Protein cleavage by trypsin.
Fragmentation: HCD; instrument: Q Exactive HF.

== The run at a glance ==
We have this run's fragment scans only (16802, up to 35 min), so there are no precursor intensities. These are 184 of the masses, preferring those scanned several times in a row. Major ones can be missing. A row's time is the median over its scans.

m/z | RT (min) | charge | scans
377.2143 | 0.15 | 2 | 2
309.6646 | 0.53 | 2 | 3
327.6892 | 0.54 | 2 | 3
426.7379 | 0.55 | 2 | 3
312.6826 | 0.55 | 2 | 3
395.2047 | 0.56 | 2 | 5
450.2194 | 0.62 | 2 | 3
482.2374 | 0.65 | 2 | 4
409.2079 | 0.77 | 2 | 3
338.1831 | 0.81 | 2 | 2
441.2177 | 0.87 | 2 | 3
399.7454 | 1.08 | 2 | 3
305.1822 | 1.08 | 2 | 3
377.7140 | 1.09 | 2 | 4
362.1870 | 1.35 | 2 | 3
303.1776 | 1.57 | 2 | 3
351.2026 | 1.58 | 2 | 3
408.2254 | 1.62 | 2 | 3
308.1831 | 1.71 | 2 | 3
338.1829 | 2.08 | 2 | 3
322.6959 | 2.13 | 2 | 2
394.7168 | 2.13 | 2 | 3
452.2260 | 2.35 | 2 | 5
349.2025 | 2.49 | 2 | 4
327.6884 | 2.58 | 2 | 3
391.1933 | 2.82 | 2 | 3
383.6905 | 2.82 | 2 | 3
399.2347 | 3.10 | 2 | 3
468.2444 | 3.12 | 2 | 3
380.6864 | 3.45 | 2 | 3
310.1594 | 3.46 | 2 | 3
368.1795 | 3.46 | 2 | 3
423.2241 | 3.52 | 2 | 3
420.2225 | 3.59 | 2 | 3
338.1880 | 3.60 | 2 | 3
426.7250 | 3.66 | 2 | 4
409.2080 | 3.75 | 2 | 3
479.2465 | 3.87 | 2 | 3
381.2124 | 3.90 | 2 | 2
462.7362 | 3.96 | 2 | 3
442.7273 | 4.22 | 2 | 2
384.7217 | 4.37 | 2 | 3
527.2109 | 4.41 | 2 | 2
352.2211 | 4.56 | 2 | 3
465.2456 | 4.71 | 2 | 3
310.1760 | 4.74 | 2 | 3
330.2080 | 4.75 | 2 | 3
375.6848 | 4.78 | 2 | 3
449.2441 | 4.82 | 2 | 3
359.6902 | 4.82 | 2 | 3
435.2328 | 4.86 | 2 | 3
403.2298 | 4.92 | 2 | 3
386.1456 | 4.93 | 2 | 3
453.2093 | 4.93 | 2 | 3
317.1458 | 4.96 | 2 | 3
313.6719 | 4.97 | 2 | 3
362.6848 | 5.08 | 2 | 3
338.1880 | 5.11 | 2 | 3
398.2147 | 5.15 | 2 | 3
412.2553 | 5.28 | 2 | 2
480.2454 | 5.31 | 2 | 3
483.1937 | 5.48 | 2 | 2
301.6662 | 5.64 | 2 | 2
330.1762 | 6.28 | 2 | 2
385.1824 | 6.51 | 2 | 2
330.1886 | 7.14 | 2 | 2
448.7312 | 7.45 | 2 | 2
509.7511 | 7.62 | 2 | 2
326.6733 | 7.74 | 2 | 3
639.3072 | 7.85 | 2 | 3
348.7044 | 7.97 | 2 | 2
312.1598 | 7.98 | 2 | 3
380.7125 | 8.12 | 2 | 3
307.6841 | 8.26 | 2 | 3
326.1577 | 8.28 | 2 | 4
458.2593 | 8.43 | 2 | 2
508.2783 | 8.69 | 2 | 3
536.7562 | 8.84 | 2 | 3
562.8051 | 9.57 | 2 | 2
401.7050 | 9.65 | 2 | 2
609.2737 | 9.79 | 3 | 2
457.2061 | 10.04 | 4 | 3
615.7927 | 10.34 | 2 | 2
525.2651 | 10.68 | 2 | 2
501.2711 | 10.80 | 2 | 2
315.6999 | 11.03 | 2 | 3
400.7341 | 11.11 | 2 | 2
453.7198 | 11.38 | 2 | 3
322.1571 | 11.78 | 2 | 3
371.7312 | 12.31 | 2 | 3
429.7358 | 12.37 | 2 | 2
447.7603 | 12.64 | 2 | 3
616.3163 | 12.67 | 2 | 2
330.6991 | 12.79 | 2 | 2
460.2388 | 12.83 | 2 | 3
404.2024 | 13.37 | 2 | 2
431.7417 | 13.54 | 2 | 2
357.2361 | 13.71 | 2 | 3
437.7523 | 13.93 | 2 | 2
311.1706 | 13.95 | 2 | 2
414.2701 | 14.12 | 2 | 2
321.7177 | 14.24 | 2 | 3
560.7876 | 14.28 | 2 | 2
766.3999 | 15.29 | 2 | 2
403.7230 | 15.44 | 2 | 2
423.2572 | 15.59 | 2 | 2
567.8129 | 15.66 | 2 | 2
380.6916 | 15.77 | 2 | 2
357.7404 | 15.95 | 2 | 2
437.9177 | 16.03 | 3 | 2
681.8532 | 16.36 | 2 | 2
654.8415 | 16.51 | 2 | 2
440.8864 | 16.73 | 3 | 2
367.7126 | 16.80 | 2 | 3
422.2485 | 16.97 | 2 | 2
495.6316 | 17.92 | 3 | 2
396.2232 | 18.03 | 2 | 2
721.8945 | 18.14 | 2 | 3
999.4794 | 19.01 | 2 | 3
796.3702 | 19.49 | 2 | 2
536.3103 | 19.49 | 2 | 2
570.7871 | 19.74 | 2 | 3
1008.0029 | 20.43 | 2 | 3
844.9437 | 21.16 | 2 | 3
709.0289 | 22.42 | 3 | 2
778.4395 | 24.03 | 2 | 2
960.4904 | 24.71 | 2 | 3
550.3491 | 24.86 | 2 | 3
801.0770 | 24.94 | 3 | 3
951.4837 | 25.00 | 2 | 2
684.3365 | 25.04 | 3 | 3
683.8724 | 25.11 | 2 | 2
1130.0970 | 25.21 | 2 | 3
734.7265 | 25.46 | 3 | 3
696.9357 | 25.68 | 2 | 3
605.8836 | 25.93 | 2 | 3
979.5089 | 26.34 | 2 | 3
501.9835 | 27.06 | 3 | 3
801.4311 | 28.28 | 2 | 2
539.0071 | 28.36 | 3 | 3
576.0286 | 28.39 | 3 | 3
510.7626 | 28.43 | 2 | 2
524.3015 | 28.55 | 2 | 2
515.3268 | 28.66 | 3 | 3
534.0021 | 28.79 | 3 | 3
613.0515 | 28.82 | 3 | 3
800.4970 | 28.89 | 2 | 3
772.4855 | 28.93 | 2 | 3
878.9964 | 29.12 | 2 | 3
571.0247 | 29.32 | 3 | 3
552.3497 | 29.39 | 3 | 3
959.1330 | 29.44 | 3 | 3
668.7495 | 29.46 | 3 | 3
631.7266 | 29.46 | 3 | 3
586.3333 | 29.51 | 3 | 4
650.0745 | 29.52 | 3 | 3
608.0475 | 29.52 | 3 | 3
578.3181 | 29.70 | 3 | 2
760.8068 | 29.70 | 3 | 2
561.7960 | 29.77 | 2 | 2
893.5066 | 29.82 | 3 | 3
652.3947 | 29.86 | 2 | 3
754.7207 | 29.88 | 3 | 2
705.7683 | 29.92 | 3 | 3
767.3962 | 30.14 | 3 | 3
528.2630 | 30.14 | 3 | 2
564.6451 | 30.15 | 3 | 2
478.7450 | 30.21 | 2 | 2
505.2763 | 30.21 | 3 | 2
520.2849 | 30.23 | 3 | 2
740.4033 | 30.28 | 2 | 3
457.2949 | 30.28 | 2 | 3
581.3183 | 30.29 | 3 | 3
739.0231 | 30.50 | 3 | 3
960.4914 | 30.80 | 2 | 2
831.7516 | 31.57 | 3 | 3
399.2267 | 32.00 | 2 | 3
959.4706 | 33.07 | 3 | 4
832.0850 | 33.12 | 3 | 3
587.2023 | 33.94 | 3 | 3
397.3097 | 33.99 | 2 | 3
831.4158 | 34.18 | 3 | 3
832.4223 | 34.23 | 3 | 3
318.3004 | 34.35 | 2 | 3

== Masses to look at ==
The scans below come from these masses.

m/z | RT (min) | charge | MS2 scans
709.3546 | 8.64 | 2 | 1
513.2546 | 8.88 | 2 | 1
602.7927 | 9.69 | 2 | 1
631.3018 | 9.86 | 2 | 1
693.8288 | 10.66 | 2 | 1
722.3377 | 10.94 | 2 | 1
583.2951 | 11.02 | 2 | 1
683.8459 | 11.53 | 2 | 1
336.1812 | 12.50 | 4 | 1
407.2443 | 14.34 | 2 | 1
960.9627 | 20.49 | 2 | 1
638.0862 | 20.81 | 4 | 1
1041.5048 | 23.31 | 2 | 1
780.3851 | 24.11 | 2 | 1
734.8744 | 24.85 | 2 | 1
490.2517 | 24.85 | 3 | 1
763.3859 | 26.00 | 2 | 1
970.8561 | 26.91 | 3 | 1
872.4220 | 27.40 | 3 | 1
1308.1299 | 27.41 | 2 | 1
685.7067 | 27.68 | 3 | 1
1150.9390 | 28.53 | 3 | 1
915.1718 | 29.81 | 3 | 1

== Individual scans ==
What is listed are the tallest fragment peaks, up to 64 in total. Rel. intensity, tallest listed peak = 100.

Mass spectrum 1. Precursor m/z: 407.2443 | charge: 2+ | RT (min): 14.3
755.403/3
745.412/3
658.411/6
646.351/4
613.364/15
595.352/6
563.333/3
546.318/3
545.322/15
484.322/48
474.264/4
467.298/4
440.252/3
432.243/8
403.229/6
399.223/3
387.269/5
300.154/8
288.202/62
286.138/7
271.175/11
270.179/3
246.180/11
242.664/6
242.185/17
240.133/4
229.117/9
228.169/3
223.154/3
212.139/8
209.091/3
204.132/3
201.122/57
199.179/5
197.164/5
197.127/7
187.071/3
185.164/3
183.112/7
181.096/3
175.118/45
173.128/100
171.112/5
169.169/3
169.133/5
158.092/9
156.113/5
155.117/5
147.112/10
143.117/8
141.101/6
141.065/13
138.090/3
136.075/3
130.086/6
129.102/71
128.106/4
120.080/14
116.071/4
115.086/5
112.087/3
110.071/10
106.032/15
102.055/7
Assignments:
  102.06 Imm-E
  112.09 Imm-R-17
  158.09 y1-17
  169.13 int(PV-28)
  173.13 a2
  175.12 y1
  183.11 b2-18
  197.13 int(PV)
  201.12 b2
  242.66 y4^2+
  271.18 y2-17
  288.20 y2
  387.27 y3
  467.30 y4-17
  484.32 y4
  595.35 y5-18
  613.36 y5
Peptide candidates:
1) SLEPVIR [probable, 95%]

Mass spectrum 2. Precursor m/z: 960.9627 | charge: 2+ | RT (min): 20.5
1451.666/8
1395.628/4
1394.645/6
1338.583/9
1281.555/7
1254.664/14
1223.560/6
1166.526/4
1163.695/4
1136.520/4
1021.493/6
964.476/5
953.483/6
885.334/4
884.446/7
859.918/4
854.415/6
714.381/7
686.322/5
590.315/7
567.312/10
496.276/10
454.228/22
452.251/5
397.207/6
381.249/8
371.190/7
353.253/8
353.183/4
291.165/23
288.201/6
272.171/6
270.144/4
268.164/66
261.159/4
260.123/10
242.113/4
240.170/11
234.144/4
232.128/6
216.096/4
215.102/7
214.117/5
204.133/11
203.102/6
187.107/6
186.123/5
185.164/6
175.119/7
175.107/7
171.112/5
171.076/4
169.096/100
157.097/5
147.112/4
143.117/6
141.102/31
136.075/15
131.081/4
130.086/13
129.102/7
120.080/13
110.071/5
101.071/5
Assignments: nothing assigned
Peptide candidates: no confident match

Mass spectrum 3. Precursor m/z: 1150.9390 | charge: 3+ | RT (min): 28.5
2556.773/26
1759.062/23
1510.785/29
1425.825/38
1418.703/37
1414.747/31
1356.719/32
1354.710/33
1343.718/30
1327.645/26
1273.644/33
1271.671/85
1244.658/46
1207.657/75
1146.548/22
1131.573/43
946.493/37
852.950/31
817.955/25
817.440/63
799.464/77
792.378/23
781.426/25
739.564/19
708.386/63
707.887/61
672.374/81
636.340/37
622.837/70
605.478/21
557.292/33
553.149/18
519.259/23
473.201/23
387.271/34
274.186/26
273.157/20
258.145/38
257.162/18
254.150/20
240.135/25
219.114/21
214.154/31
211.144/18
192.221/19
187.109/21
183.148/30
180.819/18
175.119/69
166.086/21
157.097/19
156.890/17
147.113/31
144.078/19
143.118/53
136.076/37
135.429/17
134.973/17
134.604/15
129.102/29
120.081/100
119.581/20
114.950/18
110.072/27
Assignments:
  120.08 Imm-F
  175.12 y1
  257.16 y2-17
  274.19 y2
  387.27 y3
  1131.57 b12
  1244.66 b13
  1343.72 b14
  1414.75 b15
Peptide candidates:
1) FPIGISFPAGSGLVAFAAATGVMPLDM[Oxidation]PESILVR selected as M+3 [unlikely, 35%]
2) FPIGISFPAGSGLVAFAAATGVM[Oxidation]PLDMPESILVR selected as M+3 [unlikely, 20%]
3) anything else [possible, 45%]
Same sequence; the site is what is uncertain.

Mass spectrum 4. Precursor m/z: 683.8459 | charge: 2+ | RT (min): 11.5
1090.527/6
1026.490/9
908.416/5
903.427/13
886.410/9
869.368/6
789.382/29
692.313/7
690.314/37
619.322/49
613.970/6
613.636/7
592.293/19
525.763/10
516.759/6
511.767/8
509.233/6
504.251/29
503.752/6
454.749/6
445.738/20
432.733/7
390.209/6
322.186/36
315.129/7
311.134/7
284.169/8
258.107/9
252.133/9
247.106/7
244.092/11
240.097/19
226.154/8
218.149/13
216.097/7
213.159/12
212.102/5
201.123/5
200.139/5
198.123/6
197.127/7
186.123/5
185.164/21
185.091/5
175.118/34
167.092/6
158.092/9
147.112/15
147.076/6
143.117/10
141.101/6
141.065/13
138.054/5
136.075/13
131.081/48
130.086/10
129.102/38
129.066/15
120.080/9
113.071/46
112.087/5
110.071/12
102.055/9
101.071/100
Assignments:
  129.10 y1-18
  130.09 y1-17
  147.11 y1
  185.16 a2
  200.14 y2-18
  201.12 y2-17
  213.16 b2
  218.15 y2
  592.29 y6
Peptide candidates:
1) VLTNTM[Oxidation]VTSADAK [likely, 70%]
2) anything else [unlikely, 30%]

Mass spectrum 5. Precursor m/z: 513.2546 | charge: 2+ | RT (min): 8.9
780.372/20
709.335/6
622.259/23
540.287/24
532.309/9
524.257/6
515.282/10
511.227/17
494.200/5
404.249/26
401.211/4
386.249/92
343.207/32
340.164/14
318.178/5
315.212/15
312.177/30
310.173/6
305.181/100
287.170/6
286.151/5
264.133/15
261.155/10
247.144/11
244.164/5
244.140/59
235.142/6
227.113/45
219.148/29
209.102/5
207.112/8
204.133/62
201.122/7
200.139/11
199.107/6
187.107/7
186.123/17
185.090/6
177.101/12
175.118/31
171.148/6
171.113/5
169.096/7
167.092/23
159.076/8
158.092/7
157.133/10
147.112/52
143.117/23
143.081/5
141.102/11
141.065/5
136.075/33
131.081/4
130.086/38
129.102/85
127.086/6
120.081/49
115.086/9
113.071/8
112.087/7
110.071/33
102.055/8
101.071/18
Assignments: nothing assigned
Peptide candidates: unknown

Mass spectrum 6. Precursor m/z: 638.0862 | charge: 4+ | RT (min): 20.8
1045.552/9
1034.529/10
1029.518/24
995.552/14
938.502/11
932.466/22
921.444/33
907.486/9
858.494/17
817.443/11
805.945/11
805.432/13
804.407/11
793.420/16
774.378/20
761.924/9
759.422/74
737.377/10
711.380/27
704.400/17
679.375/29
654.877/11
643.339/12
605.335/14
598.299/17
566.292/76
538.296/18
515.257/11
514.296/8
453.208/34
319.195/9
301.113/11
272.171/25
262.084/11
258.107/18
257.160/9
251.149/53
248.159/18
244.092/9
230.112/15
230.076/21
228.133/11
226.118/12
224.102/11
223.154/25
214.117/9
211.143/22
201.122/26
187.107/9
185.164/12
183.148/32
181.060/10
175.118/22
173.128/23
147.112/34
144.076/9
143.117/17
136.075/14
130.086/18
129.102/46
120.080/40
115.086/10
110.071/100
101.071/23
Assignments:
  110.07 Imm-H
  129.10 y1-18
  130.09 y1-17
  147.11 y1
  173.13 int(LS-28)
  201.12 int(LS)
  223.15 a2
  228.13 int(LN)
  248.16 y2
  251.15 b2
  262.08 int(NM[Oxidation])
  319.20 y3
  453.21 b4
  538.30 a5
  566.29 b5
  654.88 y12^2+
  679.38 b6
  759.42 y7
  761.92 y14^2+
  793.42 b7
  858.49 y8
  995.55 y9
Peptide candidates:
1) HLSDLLNM[Oxidation]SDVVTLHVPETLATK [confident, 99%]

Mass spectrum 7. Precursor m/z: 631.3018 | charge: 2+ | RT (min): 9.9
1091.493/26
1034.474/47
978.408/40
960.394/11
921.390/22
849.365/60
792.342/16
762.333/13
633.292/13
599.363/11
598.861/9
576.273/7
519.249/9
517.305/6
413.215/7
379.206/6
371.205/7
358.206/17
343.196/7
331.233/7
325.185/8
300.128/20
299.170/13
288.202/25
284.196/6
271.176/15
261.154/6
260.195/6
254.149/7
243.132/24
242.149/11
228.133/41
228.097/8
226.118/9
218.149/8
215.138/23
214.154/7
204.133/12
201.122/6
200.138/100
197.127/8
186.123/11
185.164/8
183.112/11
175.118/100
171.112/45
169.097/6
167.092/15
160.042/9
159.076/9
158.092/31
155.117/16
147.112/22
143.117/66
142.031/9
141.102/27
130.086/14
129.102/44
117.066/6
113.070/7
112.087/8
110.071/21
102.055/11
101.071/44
Assignments:
  102.06 Imm-E
  112.09 Imm-R-17
  143.12 a2
  158.09 y1-17
  171.11 b2
  175.12 y1
  284.20 b3
  519.25 y4
  633.29 y5
  762.33 y6
  849.37 y7
  960.39 y8-18
  978.41 y8
  1091.49 y9
Peptide candidates:
1) AVIESENSAE[Carbamidomethyl]R [likely, 70%]
2) anything else [unlikely, 30%]

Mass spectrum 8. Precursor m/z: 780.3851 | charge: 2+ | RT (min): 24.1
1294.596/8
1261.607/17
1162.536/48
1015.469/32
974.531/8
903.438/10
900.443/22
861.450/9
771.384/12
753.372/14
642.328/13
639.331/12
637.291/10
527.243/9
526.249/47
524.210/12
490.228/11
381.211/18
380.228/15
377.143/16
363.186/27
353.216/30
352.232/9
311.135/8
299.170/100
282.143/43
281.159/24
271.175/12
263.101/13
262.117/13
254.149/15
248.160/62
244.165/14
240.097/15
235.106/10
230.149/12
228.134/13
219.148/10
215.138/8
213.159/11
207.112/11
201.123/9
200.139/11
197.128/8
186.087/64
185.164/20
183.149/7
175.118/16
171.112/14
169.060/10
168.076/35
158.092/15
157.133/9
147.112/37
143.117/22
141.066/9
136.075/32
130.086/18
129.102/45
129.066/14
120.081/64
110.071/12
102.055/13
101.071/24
Assignments:
  101.07 a1
  120.08 Imm-F
  129.10 y1-18
  130.09 y1-17
  136.08 Imm-Y
  143.12 int(GL-28)
  147.11 y1
  158.09 a2
  168.08 b2-18
  169.06 b2-17
  171.11 int(GL)
  185.16 int(LV-28)
  186.09 b2
  200.14 int(NI-28)
  213.16 int(LV)
  228.13 int(NI)
  230.15 y2-18
  235.11 int(FD-28)
  248.16 y2
  262.12 int(FN)
  263.10 int(FD)
  271.18 a3
  281.16 b3-18
  282.14 b3-17
  299.17 b3
  363.19 y3
  377.14 int(DFN)
  380.23 b4-18
  381.21 b4-17
  490.23 int(DFNI)
  524.21 int(FDFN)
  526.25 y4
  639.33 y5
  642.33 b6-18
  753.37 y6
  771.38 prec-18^2+
  900.44 y7
  903.44 b8-18
  1015.47 y8
  1162.54 y9
  1261.61 y10
  1294.60 b11-18
Peptide candidates:
1) QGLVFDFNIYDTK [probable, 90%]

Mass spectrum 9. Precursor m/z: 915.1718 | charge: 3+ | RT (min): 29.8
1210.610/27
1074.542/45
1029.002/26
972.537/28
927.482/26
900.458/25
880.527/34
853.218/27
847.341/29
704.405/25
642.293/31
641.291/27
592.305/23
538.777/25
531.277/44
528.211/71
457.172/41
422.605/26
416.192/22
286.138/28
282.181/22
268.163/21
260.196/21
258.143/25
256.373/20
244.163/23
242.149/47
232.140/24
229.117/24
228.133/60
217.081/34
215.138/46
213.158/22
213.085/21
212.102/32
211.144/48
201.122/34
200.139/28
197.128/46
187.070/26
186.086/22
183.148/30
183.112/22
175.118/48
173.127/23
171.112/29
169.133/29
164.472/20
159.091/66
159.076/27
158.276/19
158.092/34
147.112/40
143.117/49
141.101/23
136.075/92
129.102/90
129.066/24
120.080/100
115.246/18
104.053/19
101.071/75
Assignments: nothing assigned
Peptide candidates: unassigned

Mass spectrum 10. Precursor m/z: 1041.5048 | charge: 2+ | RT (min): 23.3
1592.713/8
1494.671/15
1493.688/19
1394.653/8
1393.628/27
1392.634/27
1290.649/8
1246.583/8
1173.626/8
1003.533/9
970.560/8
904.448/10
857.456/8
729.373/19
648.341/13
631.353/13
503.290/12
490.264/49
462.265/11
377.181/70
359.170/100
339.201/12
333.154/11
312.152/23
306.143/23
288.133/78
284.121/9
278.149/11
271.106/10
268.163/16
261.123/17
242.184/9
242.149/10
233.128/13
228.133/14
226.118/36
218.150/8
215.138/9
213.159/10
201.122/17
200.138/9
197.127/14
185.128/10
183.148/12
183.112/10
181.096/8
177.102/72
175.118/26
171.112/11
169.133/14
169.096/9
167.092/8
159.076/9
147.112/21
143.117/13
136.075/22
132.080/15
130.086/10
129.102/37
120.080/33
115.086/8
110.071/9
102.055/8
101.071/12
Assignments:
  101.07 Imm-Q
  102.06 Imm-E
  120.08 Imm-F
  129.10 y1-18
  130.09 y1-17
  143.12 int(VA-28)
  147.11 y1
  171.11 int(VA)
  177.10 a1
  185.13 int(AI)
  200.14 y2-18
  201.12 y2-17
  213.16 int(IV)
  218.15 y2
  278.15 a2
  288.13 b2-18
  306.14 b2
  359.17 b3-18
  377.18 b3
  462.27 a4
  490.26 b4
  503.29 y4
  631.35 y5
  1392.63 y12
  1393.63 y12 M+1
  1493.69 y13
Peptide candidates:
1) [Carbamidomethyl]-FTAIVTPTEGDFDQWVAK [possible, 40%]
2) anything else [possible, 60%]

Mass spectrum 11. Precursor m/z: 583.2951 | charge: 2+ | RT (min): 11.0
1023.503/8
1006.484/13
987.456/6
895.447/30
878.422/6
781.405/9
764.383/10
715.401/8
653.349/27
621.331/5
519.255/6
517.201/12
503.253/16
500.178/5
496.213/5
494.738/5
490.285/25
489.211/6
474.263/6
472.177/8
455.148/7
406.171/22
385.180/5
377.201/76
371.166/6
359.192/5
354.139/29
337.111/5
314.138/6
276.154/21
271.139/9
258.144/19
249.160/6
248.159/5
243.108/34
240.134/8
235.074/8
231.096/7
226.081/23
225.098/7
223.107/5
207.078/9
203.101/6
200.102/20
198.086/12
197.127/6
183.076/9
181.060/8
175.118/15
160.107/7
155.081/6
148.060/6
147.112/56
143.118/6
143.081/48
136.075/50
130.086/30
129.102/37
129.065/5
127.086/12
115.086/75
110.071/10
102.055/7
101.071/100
Assignments:
  101.07 Imm-Q
  102.06 Imm-E
  115.09 a2
  129.10 y1-18
  130.09 y1-17
  136.08 Imm-Y
  143.08 b2
  147.11 y1
  200.10 int(AQ)
  203.10 int(TE-28)
  231.10 int(TE)
  243.11 int(QN)
  258.14 y2-18
  271.14 b3
  276.15 y2
  359.19 y3-18
  371.17 int(QNQ)
  377.20 y3
  385.18 b4
  406.17 int(NQY)
  490.29 y4
  496.21 b5-17
  503.25 y8-18^2+
  519.26 int(NQYI)
  653.35 y5
  764.38 y6-17
  781.41 y6
  878.42 y7-17
  895.45 y7
  1006.48 y8-17
  1023.50 y8
Peptide candidates:
1) AAQNQYITEK [confident, 99%]

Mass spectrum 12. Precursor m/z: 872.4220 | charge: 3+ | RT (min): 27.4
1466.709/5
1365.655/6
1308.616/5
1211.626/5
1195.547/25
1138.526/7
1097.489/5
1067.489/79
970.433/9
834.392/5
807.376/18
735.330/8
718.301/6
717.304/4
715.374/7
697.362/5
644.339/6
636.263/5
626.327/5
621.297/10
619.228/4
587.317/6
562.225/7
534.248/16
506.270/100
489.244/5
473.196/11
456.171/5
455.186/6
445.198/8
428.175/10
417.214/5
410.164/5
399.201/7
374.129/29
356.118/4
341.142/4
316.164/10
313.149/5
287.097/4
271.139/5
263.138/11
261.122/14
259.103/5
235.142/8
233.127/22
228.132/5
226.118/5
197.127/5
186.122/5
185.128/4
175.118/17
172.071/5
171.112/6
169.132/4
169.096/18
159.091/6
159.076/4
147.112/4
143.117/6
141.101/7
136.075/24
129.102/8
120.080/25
Assignments:
  120.08 Imm-F
  136.08 Imm-Y
  141.10 int(PA-28)
  143.12 int(GL-28)
  159.08 int(TG)
  159.09 Imm-W
  169.10 int(PA)
  169.13 int(VP-28)
  171.11 int(GL)
  172.07 int(NG)
  175.12 y1
  197.13 int(VP)
  226.12 int(GAP)
  228.13 int(GLG)
  233.13 int(PY-28)
  235.14 int(VY-28)
  259.10 int(SNG)
  261.12 int(PY)
  263.14 int(VY)
  271.14 int(NGV)
  316.16 int(PAF)
  356.12 b4-18
  374.13 b4
  417.21 int(PAFT)
  445.20 a5
  455.19 b5-18
  456.17 b5-17
  473.20 b5
  489.24 y4-17
  506.27 y4
  534.25 y8^2+
  562.23 int(PYWD)
  587.32 int(PAFTGL)
  619.23 b6-17
  621.30 y5
  636.26 b6
  718.30 b7-17
  735.33 b7
  807.38 y6
  834.39 b8
  970.43 y7
  1067.49 y8
  1138.53 y9
  1195.55 y10
  1365.66 y12
  1466.71 y13
Peptide candidates:
1) DSNGVYVVPAFTGLGAPYWDPYAR [confident, 99%]

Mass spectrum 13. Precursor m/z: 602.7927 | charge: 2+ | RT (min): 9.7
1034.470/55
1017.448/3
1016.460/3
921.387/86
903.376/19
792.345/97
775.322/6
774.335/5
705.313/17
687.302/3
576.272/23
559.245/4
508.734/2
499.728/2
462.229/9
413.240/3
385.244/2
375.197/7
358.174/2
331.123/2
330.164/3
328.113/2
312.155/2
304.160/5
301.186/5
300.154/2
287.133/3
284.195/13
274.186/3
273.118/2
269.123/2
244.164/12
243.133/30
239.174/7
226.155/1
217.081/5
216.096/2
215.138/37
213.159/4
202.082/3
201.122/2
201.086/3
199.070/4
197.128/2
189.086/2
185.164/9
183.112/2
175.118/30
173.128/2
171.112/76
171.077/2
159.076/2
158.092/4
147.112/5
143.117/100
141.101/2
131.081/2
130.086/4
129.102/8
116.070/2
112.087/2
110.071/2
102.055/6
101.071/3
Assignments:
  102.06 Imm-E
  112.09 Imm-R-17
  131.08 int(SA-28)
  143.12 a2
  158.09 y1-17
  159.08 int(SA)
  171.11 b2
  175.12 y1
  185.16 int(VI-28)
  189.09 int(ES-28)
  199.07 int(ES-18)
  201.09 int(AE)
  202.08 int(NS)
  213.16 int(VI)
  215.14 int(IE-28)
  217.08 int(ES)
  243.13 int(IE)
  273.12 int(NSA)
  284.20 b3
  287.13 y2-17
  304.16 y2
  312.16 int(IES-18)
  330.16 int(IES)
  331.12 int(SEN)
  358.17 y3-17
  375.20 y3
  385.24 a4
  413.24 b4
  462.23 y4
  508.73 y9-18^2+
  559.25 y5-17
  576.27 y5
  687.30 y6-18
  705.31 y6
  774.34 y7-18
  775.32 y7-17
  792.35 y7
  903.38 y8-18
  921.39 y8
  1016.46 y9-18
  1017.45 y9-17
  1034.47 y9
Peptide candidates:
1) AVIESENSAER [confident, 99%]

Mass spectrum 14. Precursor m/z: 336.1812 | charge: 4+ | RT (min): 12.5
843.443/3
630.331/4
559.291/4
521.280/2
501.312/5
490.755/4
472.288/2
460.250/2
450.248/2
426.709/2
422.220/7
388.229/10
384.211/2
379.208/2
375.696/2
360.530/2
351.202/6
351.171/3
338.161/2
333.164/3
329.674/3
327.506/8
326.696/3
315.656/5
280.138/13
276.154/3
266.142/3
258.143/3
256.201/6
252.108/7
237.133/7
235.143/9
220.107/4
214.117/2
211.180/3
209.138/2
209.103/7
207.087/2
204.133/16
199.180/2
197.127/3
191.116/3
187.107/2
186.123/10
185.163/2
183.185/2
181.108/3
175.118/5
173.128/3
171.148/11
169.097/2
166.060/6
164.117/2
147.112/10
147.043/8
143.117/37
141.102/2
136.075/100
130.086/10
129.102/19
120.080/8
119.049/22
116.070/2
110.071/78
Assignments:
  110.07 Imm-H
  120.08 Imm-F
  129.10 y1-18
  130.09 y1-17
  136.08 Imm-Y
  147.11 y1
  181.11 int(AH-28)
  186.12 y2-18
  187.11 y5^3+
  204.13 y2
  209.10 int(AH)
  209.14 int(VH-28)
  214.12 int(NV)
  235.14 a2
  237.13 int(VH)
  252.11 int(HN)
  280.14 int(AHA)
  327.51 y9^3+
  351.20 y3
  360.53 y10^3+
  379.21 int(VAHA)
  422.22 y8^2+
  450.25 int(VVHN)
  490.76 y9^2+
  559.29 y5
  630.33 y6
  843.44 y8
Peptide candidates:
1) YVVHNVAHAFGK [confident, 99%]

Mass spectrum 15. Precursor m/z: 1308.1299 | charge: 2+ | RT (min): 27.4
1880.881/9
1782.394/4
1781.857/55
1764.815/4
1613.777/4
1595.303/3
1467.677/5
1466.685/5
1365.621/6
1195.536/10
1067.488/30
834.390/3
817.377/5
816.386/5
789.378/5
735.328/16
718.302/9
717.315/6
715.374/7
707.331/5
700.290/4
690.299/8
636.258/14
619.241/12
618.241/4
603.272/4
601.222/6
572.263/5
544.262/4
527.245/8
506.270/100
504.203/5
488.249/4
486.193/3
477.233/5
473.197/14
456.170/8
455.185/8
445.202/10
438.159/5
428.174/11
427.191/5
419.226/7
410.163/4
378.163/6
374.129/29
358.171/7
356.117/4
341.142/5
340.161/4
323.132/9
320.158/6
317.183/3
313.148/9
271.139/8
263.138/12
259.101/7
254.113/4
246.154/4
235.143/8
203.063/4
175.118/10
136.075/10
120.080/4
Same neutral mass as scan 12, in a different charge state and at about the same time. Shared peaks include scan 12's b5, b6, b7, b8, y1, y4, y8 and y10.
Assignments:
  120.08 Imm-F
  136.08 Imm-Y
  175.12 y1
  203.06 b2
  235.14 int(VY-28)
  246.15 y2
  259.10 int(SNG)
  263.14 int(VY)
  271.14 int(NGV)
  320.16 int(GVY)
  356.12 b4-18
  358.17 int(SNGV)
  374.13 b4
  419.23 int(GVYV)
  445.20 a5
  455.19 b5-18
  456.17 b5-17
  473.20 b5
  506.27 y4
  636.26 b6
  707.33 a7
  717.32 b7-18
  718.30 b7-17
  735.33 b7
  816.39 b8-18
  834.39 b8
  1067.49 y8
  1195.54 y10
  1613.78 y14
  1764.82 y16-17
  1781.86 y16
Peptide candidates:
1) DSNGVYVVPAFTGLGAPYWDPYAR [confident, 99%]

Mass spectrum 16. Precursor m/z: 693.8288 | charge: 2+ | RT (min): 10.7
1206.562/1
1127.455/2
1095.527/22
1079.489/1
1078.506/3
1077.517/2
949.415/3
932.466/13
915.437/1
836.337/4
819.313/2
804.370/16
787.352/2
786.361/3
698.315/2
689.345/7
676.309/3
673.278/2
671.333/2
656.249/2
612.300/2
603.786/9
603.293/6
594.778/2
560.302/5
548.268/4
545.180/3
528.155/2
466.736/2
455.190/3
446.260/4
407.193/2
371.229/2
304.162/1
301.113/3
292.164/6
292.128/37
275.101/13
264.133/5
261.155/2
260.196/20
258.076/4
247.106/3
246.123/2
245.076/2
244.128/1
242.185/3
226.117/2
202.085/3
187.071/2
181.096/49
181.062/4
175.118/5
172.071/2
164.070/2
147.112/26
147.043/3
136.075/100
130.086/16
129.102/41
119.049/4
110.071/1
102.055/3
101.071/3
Assignments:
  101.07 Imm-Q
  102.06 Imm-E
  129.10 y1-18
  130.09 y1-17
  136.08 Imm-Y
  147.11 y1
  172.07 int(NG)
  187.07 int(GE)
  242.19 y2-18
  244.13 int(KD)
  245.08 int(DE)
  260.20 y2
  264.13 a2
  275.10 b2-17
  292.13 b2
  292.16 int(YK)
  301.11 int(ENG)
  371.23 y3-18
  407.19 int(YKD)
  446.26 y4
  455.19 b3
  466.74 y8^2+
  548.27 y9^2+
  560.30 y5
  603.29 y10-18^2+
  603.79 y10-17^2+
  612.30 y10^2+
  671.33 y6-18
  689.35 y6
  698.32 b5
  786.36 y7-18
  787.35 y7-17
  804.37 y7
  915.44 y8-17
  932.47 y8
  1077.52 y9-18
  1078.51 y9-17
  1095.53 y9
  1127.46 b9
  1206.56 y10-17
Peptide candidates:
1) YQYKDENGELK [confident, 99%]

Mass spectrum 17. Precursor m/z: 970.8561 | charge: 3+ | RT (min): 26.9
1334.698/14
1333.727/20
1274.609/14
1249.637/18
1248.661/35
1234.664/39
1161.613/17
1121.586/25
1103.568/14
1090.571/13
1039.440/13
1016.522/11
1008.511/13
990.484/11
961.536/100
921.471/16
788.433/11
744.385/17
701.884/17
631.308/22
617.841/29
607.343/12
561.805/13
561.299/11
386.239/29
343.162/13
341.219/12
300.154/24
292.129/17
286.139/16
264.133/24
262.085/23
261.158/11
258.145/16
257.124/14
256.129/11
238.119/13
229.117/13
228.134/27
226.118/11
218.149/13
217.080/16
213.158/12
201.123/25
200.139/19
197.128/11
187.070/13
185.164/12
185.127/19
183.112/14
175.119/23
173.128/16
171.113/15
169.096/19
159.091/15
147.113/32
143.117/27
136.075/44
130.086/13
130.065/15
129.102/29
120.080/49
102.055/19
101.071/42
Assignments:
  102.06 Imm-E
  120.08 Imm-F
  129.10 a2
  130.09 y1-17
  143.12 int(GI-28)
  147.11 y1
  171.11 int(GI)
  185.13 int(AL)
  185.16 int(LV-28)
  200.14 a3
  201.12 y2-17
  213.16 int(LV)
  217.08 int(ES)
  218.15 y2
  228.13 b3
  238.12 int(PGT-18)
  256.13 int(PGT)
  258.15 int(GIS)
  341.22 b4
  561.30 b12^2+
  561.81 b12^2+ M+1
  607.34 y5
  617.84 b13^2+
  631.31 int(PGTVFE)
  701.88 b15-18^2+
  921.47 b10
  961.54 y9
  990.48 b11-18
  1008.51 b11
  1090.57 y10
  1103.57 b12-18
  1121.59 b12
  1161.61 y11
  1234.66 b13
  1248.66 y12
  1333.73 b14
Peptide candidates:
1) VGALESGHGISLLVSEISAEPGTVFEIAK [confident, 99%]

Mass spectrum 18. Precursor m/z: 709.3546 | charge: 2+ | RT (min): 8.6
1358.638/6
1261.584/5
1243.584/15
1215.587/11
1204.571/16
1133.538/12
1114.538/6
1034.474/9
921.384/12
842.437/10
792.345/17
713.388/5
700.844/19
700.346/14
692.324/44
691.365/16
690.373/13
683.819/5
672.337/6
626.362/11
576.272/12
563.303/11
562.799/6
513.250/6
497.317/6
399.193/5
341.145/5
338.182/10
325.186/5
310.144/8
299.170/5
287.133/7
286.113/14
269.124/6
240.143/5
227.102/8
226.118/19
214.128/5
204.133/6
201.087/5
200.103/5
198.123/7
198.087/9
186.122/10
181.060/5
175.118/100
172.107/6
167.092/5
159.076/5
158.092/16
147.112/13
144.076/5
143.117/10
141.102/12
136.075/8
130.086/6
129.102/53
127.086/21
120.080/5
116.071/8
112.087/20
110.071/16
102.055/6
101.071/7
Compared with scan 13, the neutral mass is about 213.12 Da heavier. Recurring here: that scan's y1, y5, y7, y8 and y9. Shifted by that mass: that scan's b3 to 497.32 (b4 here), b4 to 626.36 (b5 here).
Assignments:
  102.06 Imm-E
  112.09 Imm-R-17
  158.09 y1-17
  175.12 y1
  214.13 b1
  287.13 y2-17
  497.32 b4
  513.25 b9-18^2+
  576.27 y5
  626.36 b5
  700.35 prec-18^2+
  700.84 prec-17^2+
  713.39 b6
  792.35 y7
  842.44 b7
  921.38 y8
  1034.47 y9
  1114.54 b10
  1133.54 y10
  1204.57 y11
  1215.59 a11
  1243.58 b11
Peptide candidates:
1) [Carbamidomethyl]-RAVIESENSAER [probable, 85%]
2) anything else [unlikely, 15%]

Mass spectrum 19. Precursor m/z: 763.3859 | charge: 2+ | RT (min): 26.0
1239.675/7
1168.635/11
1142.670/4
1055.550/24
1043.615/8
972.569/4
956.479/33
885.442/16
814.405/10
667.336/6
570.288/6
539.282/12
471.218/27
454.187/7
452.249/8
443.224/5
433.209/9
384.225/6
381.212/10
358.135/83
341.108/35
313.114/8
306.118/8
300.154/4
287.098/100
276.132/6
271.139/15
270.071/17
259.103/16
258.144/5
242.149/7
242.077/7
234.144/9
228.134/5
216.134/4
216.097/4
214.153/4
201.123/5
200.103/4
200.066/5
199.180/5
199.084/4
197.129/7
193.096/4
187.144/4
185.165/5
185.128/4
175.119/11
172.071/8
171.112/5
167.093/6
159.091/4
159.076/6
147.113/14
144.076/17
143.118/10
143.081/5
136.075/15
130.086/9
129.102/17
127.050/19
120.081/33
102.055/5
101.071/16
Assignments:
  101.07 Imm-Q
  120.08 Imm-F
  129.10 y1-18
  130.09 y1-17
  143.08 int(AA)
  143.12 int(VA-28)
  144.08 a1
  147.11 y1
  159.08 int(SA)
  171.11 int(VA)
  172.07 b1
  185.13 int(AL)
  216.10 int(QS)
  216.13 y2-18
  234.14 y2
  242.15 int(VAA)
  259.10 a2
  270.07 b2-17
  276.13 int(FQ)
  287.10 b2
  300.15 int(DAL)
  341.11 b3-17
  358.14 b3
  381.21 y3
  443.22 y8^2+
  452.25 y4
  471.22 b4
  539.28 y5
  570.29 b5
  667.34 y6
  814.41 y7
  885.44 y8
  956.48 y9
  1055.55 y10
  1168.64 y11
  1239.68 y12
Peptide candidates:
1) [Carbamidomethyl]-NDALVAAFQSAFSK [probable, 85%]
2) anything else [unlikely, 15%]

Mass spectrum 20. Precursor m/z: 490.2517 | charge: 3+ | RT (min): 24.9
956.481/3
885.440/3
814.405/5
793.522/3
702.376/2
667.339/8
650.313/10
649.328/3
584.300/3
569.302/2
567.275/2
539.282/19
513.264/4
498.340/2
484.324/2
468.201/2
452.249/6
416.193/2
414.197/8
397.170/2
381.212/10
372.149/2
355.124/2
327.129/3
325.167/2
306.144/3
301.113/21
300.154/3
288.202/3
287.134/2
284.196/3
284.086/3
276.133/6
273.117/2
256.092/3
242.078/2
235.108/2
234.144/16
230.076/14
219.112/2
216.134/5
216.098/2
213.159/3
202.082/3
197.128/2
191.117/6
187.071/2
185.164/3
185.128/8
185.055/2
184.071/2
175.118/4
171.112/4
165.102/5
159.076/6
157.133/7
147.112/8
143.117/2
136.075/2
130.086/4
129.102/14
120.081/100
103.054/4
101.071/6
Compared with scan 19, the neutral mass is about 57.02 Da lighter. The peaks in common include that scan's y2, y3, y4, y5, y6, y7, y8 and y9. Shifted by that mass: that scan's b2 to 230.08, b3 to 301.11, b4 to 414.20, b5 to 513.26.
Assignments:
  101.07 Imm-Q
  120.08 Imm-F
  129.10 y1-18
  130.09 y1-17
  143.12 int(VA-28)
  147.11 y1
  157.13 int(AL-28)
  159.08 int(SA)
  171.11 int(VA)
  185.13 int(AL)
  185.16 int(LV-28)
  187.07 int(DA)
  191.12 int(AF-28)
  202.08 a2
  213.16 int(LV)
  216.10 int(QS)
  216.13 y2-18
  219.11 int(AF)
  230.08 b2
  234.14 y2
  235.11 int(FS)
  273.12 a3
  276.13 int(FQ)
  284.09 b3-17
  284.20 int(ALV)
  287.13 int(QSA)
  300.15 int(DAL)
  301.11 b3
  306.14 int(SAF)
  325.17 y6-18^2+
  381.21 y3
  397.17 b4-17
  414.20 b4
  452.25 y4
  513.26 b5
  539.28 y5
  567.28 b6-17
  584.30 b6
  649.33 y6-18
  650.31 y6-17
  667.34 y6
  814.41 y7
  885.44 y8
  956.48 y9
Peptide candidates:
1) NDALVAAFQSAFSK [confident, 99%]

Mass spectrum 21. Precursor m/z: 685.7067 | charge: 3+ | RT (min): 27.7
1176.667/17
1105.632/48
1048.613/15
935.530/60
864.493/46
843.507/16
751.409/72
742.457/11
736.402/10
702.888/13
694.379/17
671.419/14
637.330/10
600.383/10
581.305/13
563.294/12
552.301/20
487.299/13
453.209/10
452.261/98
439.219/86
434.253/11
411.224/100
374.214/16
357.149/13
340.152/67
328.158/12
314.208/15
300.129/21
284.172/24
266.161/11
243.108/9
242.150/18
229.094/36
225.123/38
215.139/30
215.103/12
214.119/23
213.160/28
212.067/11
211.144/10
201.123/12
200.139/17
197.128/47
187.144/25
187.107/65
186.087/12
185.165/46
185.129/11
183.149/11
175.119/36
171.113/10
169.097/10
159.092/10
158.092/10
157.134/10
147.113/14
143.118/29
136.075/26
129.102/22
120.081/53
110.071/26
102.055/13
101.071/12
Assignments:
  101.07 Imm-Q
  102.06 Imm-E
  110.07 Imm-H
  129.10 y1-18
  143.12 int(GL-28)
  147.11 y1
  157.13 int(LA-28)
  158.09 int(NA-28)
  169.10 int(PA)
  171.11 int(GL)
  185.13 int(LA)
  185.17 int(VL-28)
  186.09 int(NA)
  187.11 int(DV-28)
  197.13 a2
  213.16 int(VL)
  214.12 int(VN)
  215.10 int(DV)
  225.12 b2
  229.09 int(NN)
  242.15 int(AGL)
  243.11 int(NAG)
  266.16 y2-18
  284.17 y2
  300.13 int(NNA)
  340.15 b3
  357.15 int(NNAG)
  411.22 a4
  434.25 y4-18
  439.22 b4
  452.26 y4
  552.30 b5
  563.29 y5-18
  581.31 y5
  702.89 y14^2+
  751.41 y7
  864.49 y8
  935.53 y9
  1048.61 y10
  1105.63 y11
  1176.67 y12
Peptide candidates:
1) [Gln->pyro-Glu]-QIDVLVNNAGLALGLEPAHK [probable, 90%]

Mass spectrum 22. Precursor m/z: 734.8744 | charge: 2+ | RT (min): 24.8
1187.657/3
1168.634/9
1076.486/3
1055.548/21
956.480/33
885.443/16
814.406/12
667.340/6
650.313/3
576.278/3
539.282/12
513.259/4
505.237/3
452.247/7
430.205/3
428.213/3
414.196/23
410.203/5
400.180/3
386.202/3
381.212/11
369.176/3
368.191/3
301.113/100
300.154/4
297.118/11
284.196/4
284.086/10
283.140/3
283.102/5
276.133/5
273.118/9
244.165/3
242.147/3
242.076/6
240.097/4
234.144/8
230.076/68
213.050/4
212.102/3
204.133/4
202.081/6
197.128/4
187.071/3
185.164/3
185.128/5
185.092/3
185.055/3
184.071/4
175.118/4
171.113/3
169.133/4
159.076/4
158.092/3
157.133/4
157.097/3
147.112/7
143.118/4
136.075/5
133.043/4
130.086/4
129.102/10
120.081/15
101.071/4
The same neutral mass as scan 20, in a different charge state and at about the same time. The peaks in common include scan 20's y2, y3, y4, y5, y6, y7, y8 and y9.
Assignments:
  101.07 Imm-Q
  120.08 Imm-F
  129.10 y1-18
  130.09 y1-17
  143.12 int(VA-28)
  147.11 y1
  157.13 int(AL-28)
  159.08 int(SA)
  171.11 int(VA)
  185.13 int(AL)
  187.07 int(DA)
  202.08 a2
  213.05 b2-17
  230.08 b2
  234.14 y2
  242.15 int(VAA)
  273.12 a3
  276.13 int(FQ)
  283.10 b3-18
  284.09 b3-17
  284.20 int(ALV)
  300.15 int(DAL)
  301.11 b3
  381.21 y3
  386.20 a4
  414.20 b4
  452.25 y4
  539.28 y5
  650.31 y6-17
  667.34 y6
  814.41 y7
  885.44 y8
  956.48 y9
  1055.55 y10
  1168.63 y11
Peptide candidates:
1) NDALVAAFQSAFSK [confident, 99%]

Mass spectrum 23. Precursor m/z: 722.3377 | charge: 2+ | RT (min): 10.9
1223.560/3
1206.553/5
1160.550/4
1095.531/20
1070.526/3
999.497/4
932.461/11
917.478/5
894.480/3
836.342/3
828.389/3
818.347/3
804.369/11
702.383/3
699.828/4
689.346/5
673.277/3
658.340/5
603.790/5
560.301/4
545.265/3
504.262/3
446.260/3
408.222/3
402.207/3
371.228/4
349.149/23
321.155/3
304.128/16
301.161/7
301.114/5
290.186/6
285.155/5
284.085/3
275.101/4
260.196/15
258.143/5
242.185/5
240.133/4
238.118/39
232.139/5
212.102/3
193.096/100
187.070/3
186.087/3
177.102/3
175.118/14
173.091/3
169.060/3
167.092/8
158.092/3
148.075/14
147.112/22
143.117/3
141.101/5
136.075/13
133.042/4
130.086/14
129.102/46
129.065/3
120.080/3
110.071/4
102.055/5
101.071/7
Relative to scan 16, the neutral mass is about 57.02 Da heavier. The peaks in common include that scan's y1, y2, y4, y5, y6, y7, y8 and y9. Shifted by that mass: scan 16's b2 to 349.15.
Assignments:
  101.07 Imm-Q
  102.06 Imm-E
  129.10 y1-18
  130.09 y1-17
  136.08 Imm-Y
  147.11 y1
  169.06 int(GE-18)
  187.07 int(GE)
  193.10 a1
  242.19 y2-18
  260.20 y2
  301.11 int(ENG)
  321.16 a2
  349.15 b2
  371.23 y3-18
  446.26 y4
  560.30 y5
  603.79 y10-17^2+
  689.35 y6
  804.37 y7
  932.46 y8
  1095.53 y9
  1206.55 y10-17
Peptide candidates:
1) [Carbamidomethyl]-YQYKDENGELK [likely, 75%]
2) anything else [unlikely, 25%]

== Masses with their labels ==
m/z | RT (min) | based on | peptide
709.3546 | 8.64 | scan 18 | [Carbamidomethyl]-RAVIESENSAER
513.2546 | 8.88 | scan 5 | not assigned
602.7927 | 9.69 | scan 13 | AVIESENSAER
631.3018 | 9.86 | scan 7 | AVIESENSAE[Carbamidomethyl]R (uncertain)
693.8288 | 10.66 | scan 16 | YQYKDENGELK
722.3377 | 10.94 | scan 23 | [Carbamidomethyl]-YQYKDENGELK (uncertain)
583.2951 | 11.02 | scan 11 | AAQNQYITEK
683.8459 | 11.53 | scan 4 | VLTNTM[Oxidation]VTSADAK (uncertain)
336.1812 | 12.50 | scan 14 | YVVHNVAHAFGK
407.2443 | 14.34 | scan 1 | SLEPVIR
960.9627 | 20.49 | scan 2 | not assigned
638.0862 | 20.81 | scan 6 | HLSDLLNM[Oxidation]SDVVTLHVPETLATK
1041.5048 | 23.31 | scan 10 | [Carbamidomethyl]-FTAIVTPTEGDFDQWVAK (only a guess)
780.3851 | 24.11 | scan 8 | QGLVFDFNIYDTK
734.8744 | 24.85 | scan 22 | NDALVAAFQSAFSK
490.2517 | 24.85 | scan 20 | NDALVAAFQSAFSK
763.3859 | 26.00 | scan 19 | [Carbamidomethyl]-NDALVAAFQSAFSK
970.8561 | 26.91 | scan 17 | VGALESGHGISLLVSEISAEPGTVFEIAK
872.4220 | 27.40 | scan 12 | DSNGVYVVPAFTGLGAPYWDPYAR
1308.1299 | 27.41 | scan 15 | DSNGVYVVPAFTGLGAPYWDPYAR
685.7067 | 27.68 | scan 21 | [Gln->pyro-Glu]-QIDVLVNNAGLALGLEPAHK
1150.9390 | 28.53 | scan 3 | FPIGISFPAGSGLVAFAAATGVMPLDM[Oxidation]PESILVR selected as M+3 (only a guess)
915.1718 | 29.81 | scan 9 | not assigned